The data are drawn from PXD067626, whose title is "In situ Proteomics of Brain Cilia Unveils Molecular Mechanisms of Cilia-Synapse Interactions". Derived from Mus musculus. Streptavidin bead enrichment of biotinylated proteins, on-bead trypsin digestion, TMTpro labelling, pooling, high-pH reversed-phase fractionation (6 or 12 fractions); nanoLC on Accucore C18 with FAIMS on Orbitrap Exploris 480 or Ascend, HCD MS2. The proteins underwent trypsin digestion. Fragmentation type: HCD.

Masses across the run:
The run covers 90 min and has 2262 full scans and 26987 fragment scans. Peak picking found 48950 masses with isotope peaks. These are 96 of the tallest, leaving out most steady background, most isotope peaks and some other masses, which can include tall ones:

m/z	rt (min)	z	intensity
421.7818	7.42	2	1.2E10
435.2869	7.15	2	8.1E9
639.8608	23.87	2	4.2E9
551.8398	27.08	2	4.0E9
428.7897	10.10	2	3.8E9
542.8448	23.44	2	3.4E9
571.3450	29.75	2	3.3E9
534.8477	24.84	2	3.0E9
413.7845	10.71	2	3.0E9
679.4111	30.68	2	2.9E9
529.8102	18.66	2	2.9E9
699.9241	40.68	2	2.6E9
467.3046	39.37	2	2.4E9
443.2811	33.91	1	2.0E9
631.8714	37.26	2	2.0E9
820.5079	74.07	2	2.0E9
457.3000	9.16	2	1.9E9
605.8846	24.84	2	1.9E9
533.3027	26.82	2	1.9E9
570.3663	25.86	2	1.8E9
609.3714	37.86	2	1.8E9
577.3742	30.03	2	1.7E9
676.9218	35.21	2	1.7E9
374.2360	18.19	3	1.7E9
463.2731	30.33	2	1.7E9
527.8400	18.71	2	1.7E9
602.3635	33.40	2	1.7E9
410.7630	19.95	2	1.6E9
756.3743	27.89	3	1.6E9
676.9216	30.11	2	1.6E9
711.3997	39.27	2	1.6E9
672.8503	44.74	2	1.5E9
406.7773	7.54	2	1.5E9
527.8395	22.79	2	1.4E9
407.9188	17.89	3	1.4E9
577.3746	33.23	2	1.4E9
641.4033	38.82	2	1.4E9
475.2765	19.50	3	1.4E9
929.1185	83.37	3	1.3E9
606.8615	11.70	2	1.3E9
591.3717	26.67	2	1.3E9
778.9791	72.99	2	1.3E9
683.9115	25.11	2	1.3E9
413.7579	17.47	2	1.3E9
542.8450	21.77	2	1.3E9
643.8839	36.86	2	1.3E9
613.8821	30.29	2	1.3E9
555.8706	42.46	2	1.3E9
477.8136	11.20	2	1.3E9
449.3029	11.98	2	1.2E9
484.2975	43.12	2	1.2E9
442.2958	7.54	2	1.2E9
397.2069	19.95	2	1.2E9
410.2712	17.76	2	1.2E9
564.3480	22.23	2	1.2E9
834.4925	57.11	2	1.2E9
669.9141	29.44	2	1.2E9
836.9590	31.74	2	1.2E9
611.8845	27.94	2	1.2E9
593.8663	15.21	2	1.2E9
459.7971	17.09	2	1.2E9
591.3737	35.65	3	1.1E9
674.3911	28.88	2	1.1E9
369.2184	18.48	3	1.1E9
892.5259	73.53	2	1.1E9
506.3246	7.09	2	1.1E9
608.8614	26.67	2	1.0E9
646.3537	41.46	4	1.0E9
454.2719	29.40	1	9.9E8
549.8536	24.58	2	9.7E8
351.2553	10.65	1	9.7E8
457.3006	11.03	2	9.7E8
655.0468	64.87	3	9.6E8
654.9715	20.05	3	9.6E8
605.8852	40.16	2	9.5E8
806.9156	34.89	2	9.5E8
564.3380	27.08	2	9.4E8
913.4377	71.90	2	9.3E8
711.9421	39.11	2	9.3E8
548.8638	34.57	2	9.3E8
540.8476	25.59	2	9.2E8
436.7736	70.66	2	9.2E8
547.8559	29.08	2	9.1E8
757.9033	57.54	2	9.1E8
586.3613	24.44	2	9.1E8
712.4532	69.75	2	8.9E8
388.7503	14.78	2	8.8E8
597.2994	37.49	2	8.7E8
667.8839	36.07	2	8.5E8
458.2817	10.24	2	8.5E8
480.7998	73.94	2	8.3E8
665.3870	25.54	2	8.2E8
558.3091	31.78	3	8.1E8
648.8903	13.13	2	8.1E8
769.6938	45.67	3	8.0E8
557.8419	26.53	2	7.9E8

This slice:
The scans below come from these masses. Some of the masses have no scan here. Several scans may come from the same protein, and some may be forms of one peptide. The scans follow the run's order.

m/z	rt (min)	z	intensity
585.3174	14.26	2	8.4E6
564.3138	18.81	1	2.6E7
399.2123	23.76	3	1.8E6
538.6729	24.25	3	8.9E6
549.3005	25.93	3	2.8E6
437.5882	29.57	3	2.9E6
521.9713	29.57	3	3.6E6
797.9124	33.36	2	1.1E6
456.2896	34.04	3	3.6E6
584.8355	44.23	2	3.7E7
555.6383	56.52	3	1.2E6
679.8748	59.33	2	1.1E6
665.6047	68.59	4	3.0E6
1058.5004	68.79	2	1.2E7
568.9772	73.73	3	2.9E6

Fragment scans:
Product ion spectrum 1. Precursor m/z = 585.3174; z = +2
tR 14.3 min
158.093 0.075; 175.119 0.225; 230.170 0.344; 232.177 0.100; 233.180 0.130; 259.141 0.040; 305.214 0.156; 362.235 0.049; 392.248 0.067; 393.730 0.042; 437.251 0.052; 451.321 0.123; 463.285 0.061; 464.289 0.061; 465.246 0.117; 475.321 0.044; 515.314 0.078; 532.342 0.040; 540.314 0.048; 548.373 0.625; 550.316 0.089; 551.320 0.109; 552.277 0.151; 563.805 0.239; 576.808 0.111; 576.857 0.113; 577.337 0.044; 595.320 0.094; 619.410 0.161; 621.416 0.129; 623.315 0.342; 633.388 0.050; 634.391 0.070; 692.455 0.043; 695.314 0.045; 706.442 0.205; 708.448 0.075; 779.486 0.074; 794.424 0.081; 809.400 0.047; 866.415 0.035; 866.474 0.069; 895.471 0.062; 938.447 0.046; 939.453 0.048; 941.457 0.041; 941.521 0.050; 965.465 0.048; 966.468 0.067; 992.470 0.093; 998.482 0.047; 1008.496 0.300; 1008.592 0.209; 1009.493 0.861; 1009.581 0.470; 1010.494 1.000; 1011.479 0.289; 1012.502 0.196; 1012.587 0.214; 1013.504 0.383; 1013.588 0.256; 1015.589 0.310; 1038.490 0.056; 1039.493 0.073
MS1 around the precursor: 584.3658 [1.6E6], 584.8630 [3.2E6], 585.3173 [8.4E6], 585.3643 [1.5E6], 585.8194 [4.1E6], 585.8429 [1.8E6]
Candidate: [TMTpro]-GLGTC[Carbamidomethyl]TTR
Reliability: tentative, 60%
Not ruled out: nothing close
Protein: NIF3-like protein 1 (Nif3l1, Q9EQ80), if the peptide is right
Ions assigned: y1+ at 175.119; y6+ at 695.314; b1+ at 362.235; b2+ at 475.321; b3+ at 532.342; b4+ at 633.388; y1-NH3+ at 158.093; y2-NH3+ at 259.141; parent-NH3++ at 576.808; intact tag at 305.214

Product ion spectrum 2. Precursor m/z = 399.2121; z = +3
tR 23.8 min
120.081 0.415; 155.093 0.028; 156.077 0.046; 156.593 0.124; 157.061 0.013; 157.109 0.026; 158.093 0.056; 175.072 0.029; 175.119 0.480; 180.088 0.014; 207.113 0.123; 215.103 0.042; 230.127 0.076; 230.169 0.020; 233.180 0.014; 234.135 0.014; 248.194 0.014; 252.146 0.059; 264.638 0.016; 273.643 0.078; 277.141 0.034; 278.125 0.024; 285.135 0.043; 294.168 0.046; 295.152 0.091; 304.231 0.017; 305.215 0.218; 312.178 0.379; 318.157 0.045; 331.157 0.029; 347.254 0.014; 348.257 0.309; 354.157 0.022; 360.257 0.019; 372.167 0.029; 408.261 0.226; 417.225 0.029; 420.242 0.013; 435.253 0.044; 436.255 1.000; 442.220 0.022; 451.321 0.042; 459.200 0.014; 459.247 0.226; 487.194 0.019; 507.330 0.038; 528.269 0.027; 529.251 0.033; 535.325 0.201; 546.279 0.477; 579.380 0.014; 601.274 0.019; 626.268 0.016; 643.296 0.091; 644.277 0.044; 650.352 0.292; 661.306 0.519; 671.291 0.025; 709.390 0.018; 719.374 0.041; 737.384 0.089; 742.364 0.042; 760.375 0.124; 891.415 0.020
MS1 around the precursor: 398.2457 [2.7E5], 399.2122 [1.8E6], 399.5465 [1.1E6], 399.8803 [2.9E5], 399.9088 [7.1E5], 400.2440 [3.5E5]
Candidate: [TMTpro]-MVDSFHR
Reliability: firm, 99%
Not ruled out: nothing close
Protein: Liprin-alpha-3 (Ppfia3, P60469) (or a close relative)
Ions assigned: y1+ at 175.119; y2+ at 312.178; y2++ at 156.593; y3+ at 459.247; y3++ at 230.127; y4+ at 546.279; y4++ at 273.643; y5+ at 661.306; y5++ at 331.157; y6+ at 760.375; b1+ at 436.255; b2+ at 535.325; b3+ at 650.352; b4+ at 737.384; y1-H2O+ at 157.109; y1-NH3+ at 158.093; y2-H2O+ at 294.168; y2-NH3+ at 295.152; y3-NH3+ at 442.220; y4-H2O+ at 528.269; y4-NH3+ at 529.251; y4-H2O++ at 264.638; y5-H2O+ at 643.296; y5-NH3+ at 644.277; y6-H2O+ at 742.364; b4-H2O+ at 719.374; a1+ at 408.261; a2+ at 507.330; a4+ at 709.390; int(VD) at 215.103; int(FH) at 285.135; int(SFH-H2O) at 354.157; int(SFH) at 372.167; int(DSFH) at 487.194; immonium F at 120.081; intact tag at 305.215

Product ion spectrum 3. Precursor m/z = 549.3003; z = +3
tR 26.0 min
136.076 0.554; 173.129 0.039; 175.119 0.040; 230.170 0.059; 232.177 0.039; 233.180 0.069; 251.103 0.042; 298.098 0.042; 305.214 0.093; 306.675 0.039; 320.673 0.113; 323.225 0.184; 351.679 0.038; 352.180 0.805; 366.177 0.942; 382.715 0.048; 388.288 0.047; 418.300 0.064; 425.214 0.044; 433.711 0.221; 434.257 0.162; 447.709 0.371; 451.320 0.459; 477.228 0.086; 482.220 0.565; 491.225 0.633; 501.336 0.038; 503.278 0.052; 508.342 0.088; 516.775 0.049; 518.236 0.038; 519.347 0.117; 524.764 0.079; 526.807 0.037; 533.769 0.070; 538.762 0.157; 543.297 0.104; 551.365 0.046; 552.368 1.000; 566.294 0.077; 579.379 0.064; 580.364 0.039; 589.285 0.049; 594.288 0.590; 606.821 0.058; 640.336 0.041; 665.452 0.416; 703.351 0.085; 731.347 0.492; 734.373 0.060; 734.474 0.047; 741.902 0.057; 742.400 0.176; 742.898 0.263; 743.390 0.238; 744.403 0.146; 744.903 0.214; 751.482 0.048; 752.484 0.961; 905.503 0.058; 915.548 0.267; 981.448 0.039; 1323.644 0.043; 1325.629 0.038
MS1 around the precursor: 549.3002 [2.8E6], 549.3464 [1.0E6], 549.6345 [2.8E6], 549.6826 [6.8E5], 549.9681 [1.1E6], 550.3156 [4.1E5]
Candidate: [TMTpro]-EC[Carbamidomethyl]HYSITK[TMTpro]
Reliability: firm, 99%
Not ruled out: nothing close
Protein: Cysteine sulfinic acid decarboxylase (Csad, Q9DBE0)
Ions assigned: y1+ at 451.320; y2+ at 552.368; y3+ at 665.452; y4+ at 752.484; y5+ at 915.548; y6++ at 526.807; y7++ at 606.821; b1+ at 434.257; b2+ at 594.288; b3+ at 731.347; b3++ at 366.177; b4++ at 447.709; b5+ at 981.448; b5++ at 491.225; y4-H2O+ at 734.474; b5-H2O++ at 482.220; b6-H2O++ at 538.762; b7-H2O++ at 589.285; a2+ at 566.294; a3+ at 703.351; parent-H2O+++ at 543.297; int(YS) at 251.103; int(C[Carbamidomethyl]H) at 298.098; immonium Y at 136.076; intact tag at 305.214

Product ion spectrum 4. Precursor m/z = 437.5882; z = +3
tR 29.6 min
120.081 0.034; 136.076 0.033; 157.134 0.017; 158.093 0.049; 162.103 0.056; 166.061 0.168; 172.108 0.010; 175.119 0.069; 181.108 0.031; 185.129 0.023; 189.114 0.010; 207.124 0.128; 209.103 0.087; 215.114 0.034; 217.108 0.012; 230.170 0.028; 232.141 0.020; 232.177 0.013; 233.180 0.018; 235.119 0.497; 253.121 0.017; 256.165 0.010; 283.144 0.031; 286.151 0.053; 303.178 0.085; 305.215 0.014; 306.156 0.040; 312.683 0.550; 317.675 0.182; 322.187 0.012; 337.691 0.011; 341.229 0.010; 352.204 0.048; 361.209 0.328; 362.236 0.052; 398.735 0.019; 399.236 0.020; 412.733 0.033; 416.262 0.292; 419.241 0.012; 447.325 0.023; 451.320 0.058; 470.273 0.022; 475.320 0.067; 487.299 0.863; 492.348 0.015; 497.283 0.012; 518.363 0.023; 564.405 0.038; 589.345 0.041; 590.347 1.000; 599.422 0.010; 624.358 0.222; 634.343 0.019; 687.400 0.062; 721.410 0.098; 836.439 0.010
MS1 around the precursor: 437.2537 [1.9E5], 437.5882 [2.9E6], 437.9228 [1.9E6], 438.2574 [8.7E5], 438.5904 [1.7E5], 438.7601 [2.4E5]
Candidate: [TMTpro]-GLDPHALAGR
Reliability: firm, 99%
Not ruled out: nothing close
Protein: Cysteine sulfinic acid decarboxylase (Csad, Q9DBE0)
Ions assigned: y1+ at 175.119; y2+ at 232.141; y3+ at 303.178; y4+ at 416.262; y5+ at 487.299; y6+ at 624.358; y6++ at 312.683; y7+ at 721.410; y7++ at 361.209; y8+ at 836.439; b1+ at 362.236; b2+ at 475.320; b3+ at 590.347; b4+ at 687.400; b5++ at 412.733; y1-NH3+ at 158.093; y2-NH3+ at 215.114; y3-NH3+ at 286.151; y4-NH3+ at 399.236; y5-NH3+ at 470.273; a2+ at 447.325; int(AL-CO) at 157.134; int(HA-CO) at 181.108; int(AL) at 185.129; int(PH-CO) at 207.124; int(HA) at 209.103; int(PH) at 235.119; int(ALA) at 256.165; int(PHA) at 306.156; int(HAL) at 322.187; int(PHAL) at 419.241; intact tag at 305.215

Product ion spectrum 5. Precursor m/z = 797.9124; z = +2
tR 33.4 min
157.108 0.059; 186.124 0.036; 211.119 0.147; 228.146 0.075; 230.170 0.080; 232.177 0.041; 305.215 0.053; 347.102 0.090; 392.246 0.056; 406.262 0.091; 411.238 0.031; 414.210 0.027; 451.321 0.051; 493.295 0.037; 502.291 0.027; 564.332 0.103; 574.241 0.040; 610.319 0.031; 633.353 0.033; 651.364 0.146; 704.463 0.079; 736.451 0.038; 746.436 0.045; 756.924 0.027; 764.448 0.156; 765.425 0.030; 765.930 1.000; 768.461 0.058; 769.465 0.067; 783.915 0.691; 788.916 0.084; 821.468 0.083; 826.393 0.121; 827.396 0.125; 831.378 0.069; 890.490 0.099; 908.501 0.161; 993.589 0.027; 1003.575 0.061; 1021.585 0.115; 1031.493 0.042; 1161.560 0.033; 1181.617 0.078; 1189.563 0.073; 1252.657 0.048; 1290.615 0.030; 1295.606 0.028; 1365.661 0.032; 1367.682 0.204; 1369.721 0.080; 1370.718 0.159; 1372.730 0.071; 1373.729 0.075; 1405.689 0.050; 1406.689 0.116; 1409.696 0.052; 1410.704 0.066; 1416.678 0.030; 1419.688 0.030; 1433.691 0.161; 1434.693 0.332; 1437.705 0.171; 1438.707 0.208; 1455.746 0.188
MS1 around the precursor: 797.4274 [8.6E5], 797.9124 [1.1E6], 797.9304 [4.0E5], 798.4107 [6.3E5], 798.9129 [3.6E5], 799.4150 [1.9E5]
Candidate: unidentified

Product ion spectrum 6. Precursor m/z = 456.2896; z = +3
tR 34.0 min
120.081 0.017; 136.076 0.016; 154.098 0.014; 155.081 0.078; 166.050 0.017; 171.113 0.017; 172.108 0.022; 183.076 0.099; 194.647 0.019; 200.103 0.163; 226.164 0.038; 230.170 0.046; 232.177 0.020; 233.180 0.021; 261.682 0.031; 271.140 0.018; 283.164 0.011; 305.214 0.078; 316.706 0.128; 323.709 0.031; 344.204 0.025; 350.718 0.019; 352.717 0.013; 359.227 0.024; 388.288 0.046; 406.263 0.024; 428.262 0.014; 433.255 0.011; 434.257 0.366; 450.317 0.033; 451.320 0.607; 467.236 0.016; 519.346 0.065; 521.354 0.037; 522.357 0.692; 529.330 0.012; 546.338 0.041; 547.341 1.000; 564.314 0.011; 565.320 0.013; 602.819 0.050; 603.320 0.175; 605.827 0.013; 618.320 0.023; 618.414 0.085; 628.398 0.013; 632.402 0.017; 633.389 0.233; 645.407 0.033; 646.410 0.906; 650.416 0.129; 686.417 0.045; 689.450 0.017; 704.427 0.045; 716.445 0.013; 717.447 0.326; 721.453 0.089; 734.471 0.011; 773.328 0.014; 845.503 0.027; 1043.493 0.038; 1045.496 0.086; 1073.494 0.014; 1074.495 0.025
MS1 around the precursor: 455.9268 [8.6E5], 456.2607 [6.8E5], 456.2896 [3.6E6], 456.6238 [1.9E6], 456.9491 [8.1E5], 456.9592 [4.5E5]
Candidate: [TMTpro]-ELVAQAK[TMTpro]
Reliability: firm, 99%
Not ruled out: nothing close
Protein: Bcl-2-related ovarian killer protein (Bok, O35425)
Ions assigned: y1+ at 451.320; y1++ at 226.164; y2+ at 522.357; y2++ at 261.682; y3+ at 650.416; y4+ at 721.453; b1+ at 434.257; b2+ at 547.341; b3+ at 646.410; b4+ at 717.447; b5+ at 845.503; y3-H2O+ at 632.402; y3-NH3+ at 633.389; y4-NH3+ at 704.427; y4-NH3++ at 352.717; b2-H2O+ at 529.330; b3-H2O+ at 628.398; a1+ at 406.263; a2+ at 519.346; a3+ at 618.414; a4+ at 689.450; int(VA) at 171.113; int(AQ-CO) at 172.108; int(AQ) at 200.103; int(AQA) at 271.140; intact tag at 305.214

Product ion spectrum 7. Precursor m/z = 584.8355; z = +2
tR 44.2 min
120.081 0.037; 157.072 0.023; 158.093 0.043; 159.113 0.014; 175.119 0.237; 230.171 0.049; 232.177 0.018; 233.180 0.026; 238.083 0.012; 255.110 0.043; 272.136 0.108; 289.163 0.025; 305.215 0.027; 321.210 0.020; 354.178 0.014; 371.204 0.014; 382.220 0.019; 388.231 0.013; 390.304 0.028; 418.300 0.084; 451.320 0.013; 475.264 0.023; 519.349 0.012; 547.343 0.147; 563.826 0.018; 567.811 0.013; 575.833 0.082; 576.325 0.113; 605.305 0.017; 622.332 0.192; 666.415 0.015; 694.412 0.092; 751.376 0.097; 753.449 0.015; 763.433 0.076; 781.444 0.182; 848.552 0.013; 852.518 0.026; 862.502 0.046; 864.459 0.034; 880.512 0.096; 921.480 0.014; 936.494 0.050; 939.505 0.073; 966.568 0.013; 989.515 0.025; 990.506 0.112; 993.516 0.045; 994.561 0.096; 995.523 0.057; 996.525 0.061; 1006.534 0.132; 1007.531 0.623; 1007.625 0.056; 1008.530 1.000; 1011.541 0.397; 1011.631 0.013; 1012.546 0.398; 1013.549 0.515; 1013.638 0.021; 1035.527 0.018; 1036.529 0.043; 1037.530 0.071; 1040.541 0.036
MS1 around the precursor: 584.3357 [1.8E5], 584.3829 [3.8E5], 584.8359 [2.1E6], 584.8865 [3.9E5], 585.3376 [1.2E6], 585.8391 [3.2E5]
Candidate: [TMTpro]-LEFSVNR
Reliability: firm, 99%
Not ruled out: nothing close
Protein: NIF3-like protein 1 (Nif3l1, Q9EQ80)
Ions assigned: y1+ at 175.119; y2+ at 289.163; y3+ at 388.231; y4+ at 475.264; y5+ at 622.332; y6+ at 751.376; b1+ at 418.300; b2+ at 547.343; b3+ at 694.412; b4+ at 781.444; b5+ at 880.512; b6+ at 994.561; y1-NH3+ at 158.093; y2-NH3+ at 272.136; y3-NH3+ at 371.204; y5-NH3+ at 605.305; b4-H2O+ at 763.433; b5-H2O+ at 862.502; a1+ at 390.304; a2+ at 519.349; a3+ at 666.415; a4+ at 753.449; a5+ at 852.518; parent-H2O++ at 575.833; parent-NH3++ at 576.325; immonium F at 120.081; intact tag at 305.215

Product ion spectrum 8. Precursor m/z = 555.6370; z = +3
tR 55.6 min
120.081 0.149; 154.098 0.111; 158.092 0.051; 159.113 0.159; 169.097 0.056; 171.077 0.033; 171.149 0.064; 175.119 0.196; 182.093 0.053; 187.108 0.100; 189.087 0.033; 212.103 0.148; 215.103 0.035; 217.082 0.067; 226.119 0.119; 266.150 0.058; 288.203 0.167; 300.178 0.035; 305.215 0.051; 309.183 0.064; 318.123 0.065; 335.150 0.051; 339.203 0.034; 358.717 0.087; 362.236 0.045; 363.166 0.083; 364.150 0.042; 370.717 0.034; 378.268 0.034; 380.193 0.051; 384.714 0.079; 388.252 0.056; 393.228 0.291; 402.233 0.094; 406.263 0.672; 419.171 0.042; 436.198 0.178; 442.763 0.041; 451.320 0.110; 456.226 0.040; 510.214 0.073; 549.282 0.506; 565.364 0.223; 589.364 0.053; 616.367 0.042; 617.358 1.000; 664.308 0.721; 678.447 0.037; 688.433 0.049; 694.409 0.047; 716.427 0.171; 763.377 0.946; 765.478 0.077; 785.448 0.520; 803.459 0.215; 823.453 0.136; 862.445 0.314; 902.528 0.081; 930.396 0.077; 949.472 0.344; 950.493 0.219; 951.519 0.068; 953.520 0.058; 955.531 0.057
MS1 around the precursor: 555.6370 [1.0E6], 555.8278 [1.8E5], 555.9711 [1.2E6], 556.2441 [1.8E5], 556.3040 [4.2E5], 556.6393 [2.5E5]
Candidate: [TMTpro]-TPNVSVVDLTC[Carbamidomethyl]R
Reliability: firm, 99%
Not ruled out: nothing close
Protein: Glyceraldehyde-3-phosphate dehydrogenase (Gapdh, P16858) (or a close relative)
Ions assigned: y1+ at 175.119; y2+ at 335.150; y3+ at 436.198; y4+ at 549.282; y5+ at 664.308; y6+ at 763.377; y7+ at 862.445; y8+ at 949.472; b1+ at 406.263; b3+ at 617.358; b4+ at 716.427; b5+ at 803.459; b6+ at 902.528; y1-NH3+ at 158.092; y2-NH3+ at 318.123; y3-NH3+ at 419.171; b5-H2O+ at 785.448; a1+ at 378.268; a3+ at 589.364; a4+ at 688.433; int(VS-CO) at 159.113; int(VS-H2O) at 169.097; int(VS) at 187.108; int(PN) at 212.103; int(VD) at 215.103; intact tag at 305.215

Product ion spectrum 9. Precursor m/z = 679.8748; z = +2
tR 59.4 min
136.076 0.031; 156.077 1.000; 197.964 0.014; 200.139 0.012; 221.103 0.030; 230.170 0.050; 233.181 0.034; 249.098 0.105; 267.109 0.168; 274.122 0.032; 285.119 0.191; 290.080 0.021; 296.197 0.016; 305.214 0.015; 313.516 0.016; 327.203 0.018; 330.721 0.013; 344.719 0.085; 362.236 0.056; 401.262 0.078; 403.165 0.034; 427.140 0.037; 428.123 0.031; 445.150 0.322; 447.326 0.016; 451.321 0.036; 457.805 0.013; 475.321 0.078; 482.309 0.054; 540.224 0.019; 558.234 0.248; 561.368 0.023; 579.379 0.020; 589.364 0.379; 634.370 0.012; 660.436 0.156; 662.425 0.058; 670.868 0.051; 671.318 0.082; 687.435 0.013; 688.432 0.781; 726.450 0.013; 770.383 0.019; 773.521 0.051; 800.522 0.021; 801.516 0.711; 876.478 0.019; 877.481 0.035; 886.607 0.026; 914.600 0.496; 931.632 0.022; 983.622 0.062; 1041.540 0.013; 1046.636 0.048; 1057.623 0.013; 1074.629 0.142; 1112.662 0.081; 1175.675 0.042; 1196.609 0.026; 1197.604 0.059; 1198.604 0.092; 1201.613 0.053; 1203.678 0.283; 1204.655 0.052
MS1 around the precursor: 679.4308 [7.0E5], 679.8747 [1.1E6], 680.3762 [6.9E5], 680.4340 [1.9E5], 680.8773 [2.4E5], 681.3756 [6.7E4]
Candidate: [TMTpro]-GINVILC[Carbamidomethyl]EH
Reliability: firm, 99%
Not ruled out: nothing close
Protein: NIF3-like protein 1 (Nif3l1, Q9EQ80)
Ions assigned: y1+ at 156.077; y2+ at 285.119; y3+ at 445.150; y4+ at 558.234; y5+ at 671.318; y6+ at 770.383; b1+ at 362.236; b2+ at 475.321; b3+ at 589.364; b4+ at 688.432; b5+ at 801.516; b6+ at 914.600; b7+ at 1074.629; b8+ at 1203.678; y2-H2O+ at 267.109; y3-H2O+ at 427.140; y4-H2O+ at 540.224; a2+ at 447.326; a3+ at 561.368; a4+ at 660.436; a5+ at 773.521; a6+ at 886.607; a7+ at 1046.636; a8+ at 1175.675; parent-H2O++ at 670.868; int(LC[Carbamidomethyl]) at 274.122; int(C[Carbamidomethyl]E) at 290.080; int(INV) at 327.203; int(LC[Carbamidomethyl]E) at 403.165; intact tag at 305.214

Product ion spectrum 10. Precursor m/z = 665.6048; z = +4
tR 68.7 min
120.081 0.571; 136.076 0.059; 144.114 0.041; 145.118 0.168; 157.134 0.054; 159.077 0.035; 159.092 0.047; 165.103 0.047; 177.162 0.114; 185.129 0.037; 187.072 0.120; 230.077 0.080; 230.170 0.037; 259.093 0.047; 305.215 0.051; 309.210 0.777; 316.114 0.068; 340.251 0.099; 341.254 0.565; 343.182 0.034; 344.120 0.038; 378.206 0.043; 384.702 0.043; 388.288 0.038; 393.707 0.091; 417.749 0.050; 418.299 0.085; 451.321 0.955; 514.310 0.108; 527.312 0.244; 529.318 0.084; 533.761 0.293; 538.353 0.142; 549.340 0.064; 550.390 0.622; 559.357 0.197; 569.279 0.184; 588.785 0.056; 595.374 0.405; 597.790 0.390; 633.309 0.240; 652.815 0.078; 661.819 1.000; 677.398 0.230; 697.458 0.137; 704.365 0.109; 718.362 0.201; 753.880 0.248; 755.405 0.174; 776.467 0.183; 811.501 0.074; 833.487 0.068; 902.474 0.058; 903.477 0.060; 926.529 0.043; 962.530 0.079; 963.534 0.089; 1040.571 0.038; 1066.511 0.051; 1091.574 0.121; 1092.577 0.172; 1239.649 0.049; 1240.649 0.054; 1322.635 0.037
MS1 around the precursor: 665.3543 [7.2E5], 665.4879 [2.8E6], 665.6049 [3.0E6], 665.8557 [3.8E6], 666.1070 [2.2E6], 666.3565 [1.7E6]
Candidate: [TMTpro]-SHSSTFDAGAGIALNDNFVK[TMTpro]
Reliability: firm, 99%
Not ruled out: nothing close
Protein: Glyceraldehyde-3-phosphate dehydrogenase (Gapdh, P16858)
Ions assigned: y1+ at 451.321; y2+ at 550.390; y3+ at 697.458; y4+ at 811.501; y5+ at 926.529; y6+ at 1040.571; b7+ at 1066.511; b7++ at 533.761; b8++ at 569.279; b9++ at 597.790; b10++ at 633.309; b11+ at 1322.635; b11++ at 661.819; b12++ at 718.362; b13++ at 753.880; b4-H2O++ at 343.182; b5-H2O++ at 393.707; b9-H2O++ at 588.785; b11-H2O++ at 652.815; int(IA-CO) at 157.134; int(DA-CO) at 159.077; int(IA) at 185.129; int(DA) at 187.072; int(ND) at 230.077; int(NDN) at 344.120; immonium F at 120.081; intact tag at 305.215

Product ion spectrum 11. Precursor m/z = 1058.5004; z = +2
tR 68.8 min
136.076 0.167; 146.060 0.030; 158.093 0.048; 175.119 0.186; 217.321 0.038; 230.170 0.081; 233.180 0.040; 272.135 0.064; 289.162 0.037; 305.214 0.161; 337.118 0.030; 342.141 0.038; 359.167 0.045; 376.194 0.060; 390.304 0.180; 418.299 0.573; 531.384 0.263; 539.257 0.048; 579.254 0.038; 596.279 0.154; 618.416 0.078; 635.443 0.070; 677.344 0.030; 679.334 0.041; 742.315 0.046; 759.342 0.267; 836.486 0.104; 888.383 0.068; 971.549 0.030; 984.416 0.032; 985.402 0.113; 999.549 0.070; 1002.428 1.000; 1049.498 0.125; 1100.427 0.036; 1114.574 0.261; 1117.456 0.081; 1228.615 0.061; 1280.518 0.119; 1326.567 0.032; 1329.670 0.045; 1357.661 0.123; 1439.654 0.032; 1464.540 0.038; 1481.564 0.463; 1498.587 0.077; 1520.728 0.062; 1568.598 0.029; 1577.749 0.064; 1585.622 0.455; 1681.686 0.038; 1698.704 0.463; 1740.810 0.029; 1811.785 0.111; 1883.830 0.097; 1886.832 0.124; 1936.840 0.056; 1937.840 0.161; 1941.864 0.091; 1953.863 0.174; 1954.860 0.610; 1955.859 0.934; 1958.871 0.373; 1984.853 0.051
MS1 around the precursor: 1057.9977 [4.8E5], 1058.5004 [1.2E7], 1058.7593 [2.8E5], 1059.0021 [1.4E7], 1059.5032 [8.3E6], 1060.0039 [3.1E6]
Candidate: [TMTpro]-LISW[Dioxidation]YDNEYGYSNR
Reliability: good, 90%
Not ruled out: nothing close
Protein: Glyceraldehyde-3-phosphate dehydrogenase (Gapdh, P16858)
Ions assigned: y1+ at 175.119; y2+ at 289.162; y3+ at 376.194; y4+ at 539.257; y5+ at 596.279; y6+ at 759.342; y7+ at 888.383; y8+ at 1002.428; y9+ at 1117.456; y10+ at 1280.518; y11+ at 1498.587; y12+ at 1585.622; y13+ at 1698.704; b1+ at 418.299; b2+ at 531.384; b3+ at 618.416; b4+ at 836.486; b5+ at 999.549; b6+ at 1114.574; b7+ at 1228.615; b8+ at 1357.661; b9+ at 1520.728; b10+ at 1577.749; b11+ at 1740.810; y1-NH3+ at 158.093; y2-NH3+ at 272.135; y3-NH3+ at 359.167; y5-NH3+ at 579.254; y6-NH3+ at 742.315; y8-H2O+ at 984.416; y8-NH3+ at 985.402; y9-NH3+ at 1100.427; y11-NH3+ at 1481.564; y12-NH3+ at 1568.598; y13-NH3+ at 1681.686; a1+ at 390.304; a5+ at 971.549; a8+ at 1329.670; parent-H2O++ at 1049.498; immonium Y at 136.076; intact tag at 305.214

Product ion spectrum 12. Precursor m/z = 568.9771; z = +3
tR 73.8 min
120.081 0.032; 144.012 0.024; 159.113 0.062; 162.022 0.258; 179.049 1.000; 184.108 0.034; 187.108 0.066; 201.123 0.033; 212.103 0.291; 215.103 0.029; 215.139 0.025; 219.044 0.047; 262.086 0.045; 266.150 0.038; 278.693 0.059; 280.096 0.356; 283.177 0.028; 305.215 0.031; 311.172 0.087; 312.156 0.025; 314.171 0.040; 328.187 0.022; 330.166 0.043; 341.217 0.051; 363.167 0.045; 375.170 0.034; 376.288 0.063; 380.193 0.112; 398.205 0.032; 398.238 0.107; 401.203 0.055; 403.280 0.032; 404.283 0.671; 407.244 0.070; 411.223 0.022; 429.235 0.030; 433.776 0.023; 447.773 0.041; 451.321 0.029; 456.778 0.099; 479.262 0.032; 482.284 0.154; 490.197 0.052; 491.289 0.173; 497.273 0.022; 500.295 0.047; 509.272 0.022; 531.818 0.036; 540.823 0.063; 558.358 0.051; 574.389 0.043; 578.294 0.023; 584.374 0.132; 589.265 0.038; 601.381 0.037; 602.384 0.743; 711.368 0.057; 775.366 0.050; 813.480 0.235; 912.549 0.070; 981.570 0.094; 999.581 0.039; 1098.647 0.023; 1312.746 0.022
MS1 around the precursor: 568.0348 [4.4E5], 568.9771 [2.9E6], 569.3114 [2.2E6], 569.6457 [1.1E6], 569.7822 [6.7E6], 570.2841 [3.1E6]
Candidate: [TMTpro]-VPTPNVSVVDLTC[Carbamidomethyl]
Reliability: firm, 99%
Not ruled out: nothing close
Protein: Glyceraldehyde-3-phosphate dehydrogenase (Gapdh, P16858) (or a close relative)
Ions assigned: y1+ at 179.049; y2+ at 280.096; b1+ at 404.283; b3+ at 602.384; b5+ at 813.480; b6+ at 912.549; b7+ at 999.581; b8+ at 1098.647; b10+ at 1312.746; y2-H2O+ at 262.086; y3-H2O+ at 375.170; y4-H2O+ at 490.197; y5-H2O+ at 589.265; y7-H2O+ at 775.366; b3-H2O+ at 584.374; b7-H2O+ at 981.570; a1+ at 376.288; a3+ at 574.389; int(VS-CO) at 159.113; int(PN-CO) at 184.108; int(VS) at 187.108; int(PN) at 212.103; int(VD) at 215.103; int(LT) at 215.139; int(PNV) at 311.172; int(DLT-H2O) at 312.156; int(VVD) at 314.171; int(VDL) at 328.187; int(DLT) at 330.166; int(PNVS) at 398.205; int(SVVD) at 401.203; int(VDLT) at 429.235; int(PNVSV) at 497.273; int(PTPNV) at 509.272; intact tag at 305.215

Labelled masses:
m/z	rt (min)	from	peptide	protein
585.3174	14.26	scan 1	[TMTpro]-GLGTC[Carbamidomethyl]TTR (uncertain)	Nif3l1, if the peptide is right
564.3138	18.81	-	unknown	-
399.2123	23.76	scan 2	[TMTpro]-MVDSFHR	Ppfia3 (or a close relative)
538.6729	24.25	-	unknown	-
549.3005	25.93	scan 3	[TMTpro]-EC[Carbamidomethyl]HYSITK[TMTpro]	Csad
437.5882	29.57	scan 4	[TMTpro]-GLDPHALAGR	Csad
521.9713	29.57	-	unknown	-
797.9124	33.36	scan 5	unknown	-
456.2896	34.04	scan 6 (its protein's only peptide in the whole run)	[TMTpro]-ELVAQAK[TMTpro]	Bok (rests on one peptide)
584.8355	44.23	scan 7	[TMTpro]-LEFSVNR	Nif3l1
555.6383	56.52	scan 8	[TMTpro]-TPNVSVVDLTC[Carbamidomethyl]R	Gapdh (or a close relative)
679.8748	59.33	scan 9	[TMTpro]-GINVILC[Carbamidomethyl]EH	Nif3l1
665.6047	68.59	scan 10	[TMTpro]-SHSSTFDAGAGIALNDNFVK[TMTpro]	Gapdh
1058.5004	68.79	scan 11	[TMTpro]-LISW[Dioxidation]YDNEYGYSNR	Gapdh
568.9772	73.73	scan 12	[TMTpro]-VPTPNVSVVDLTC[Carbamidomethyl]	Gapdh (or a close relative)

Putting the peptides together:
- Scans 3 and 4: 2 peptides of Cysteine sulfinic acid decarboxylase (Csad, Q9DBE0). These scans cover residues 96-105 and 189-196 of its 493 residues.
- Scans 7 and 9: 2 peptides of NIF3-like protein 1 (Nif3l1, Q9EQ80). These scans cover residues 168-174 and 330-338 of its 376 residues. Scan 1 may belong here too.
- Scans 8, 10, 11 and 12: 4 peptides of Glyceraldehyde-3-phosphate dehydrogenase (Gapdh, P16858). These scans cover residues 233-246 and 288-321 of its 333 residues. 2 of the peptides could also come from a close relative.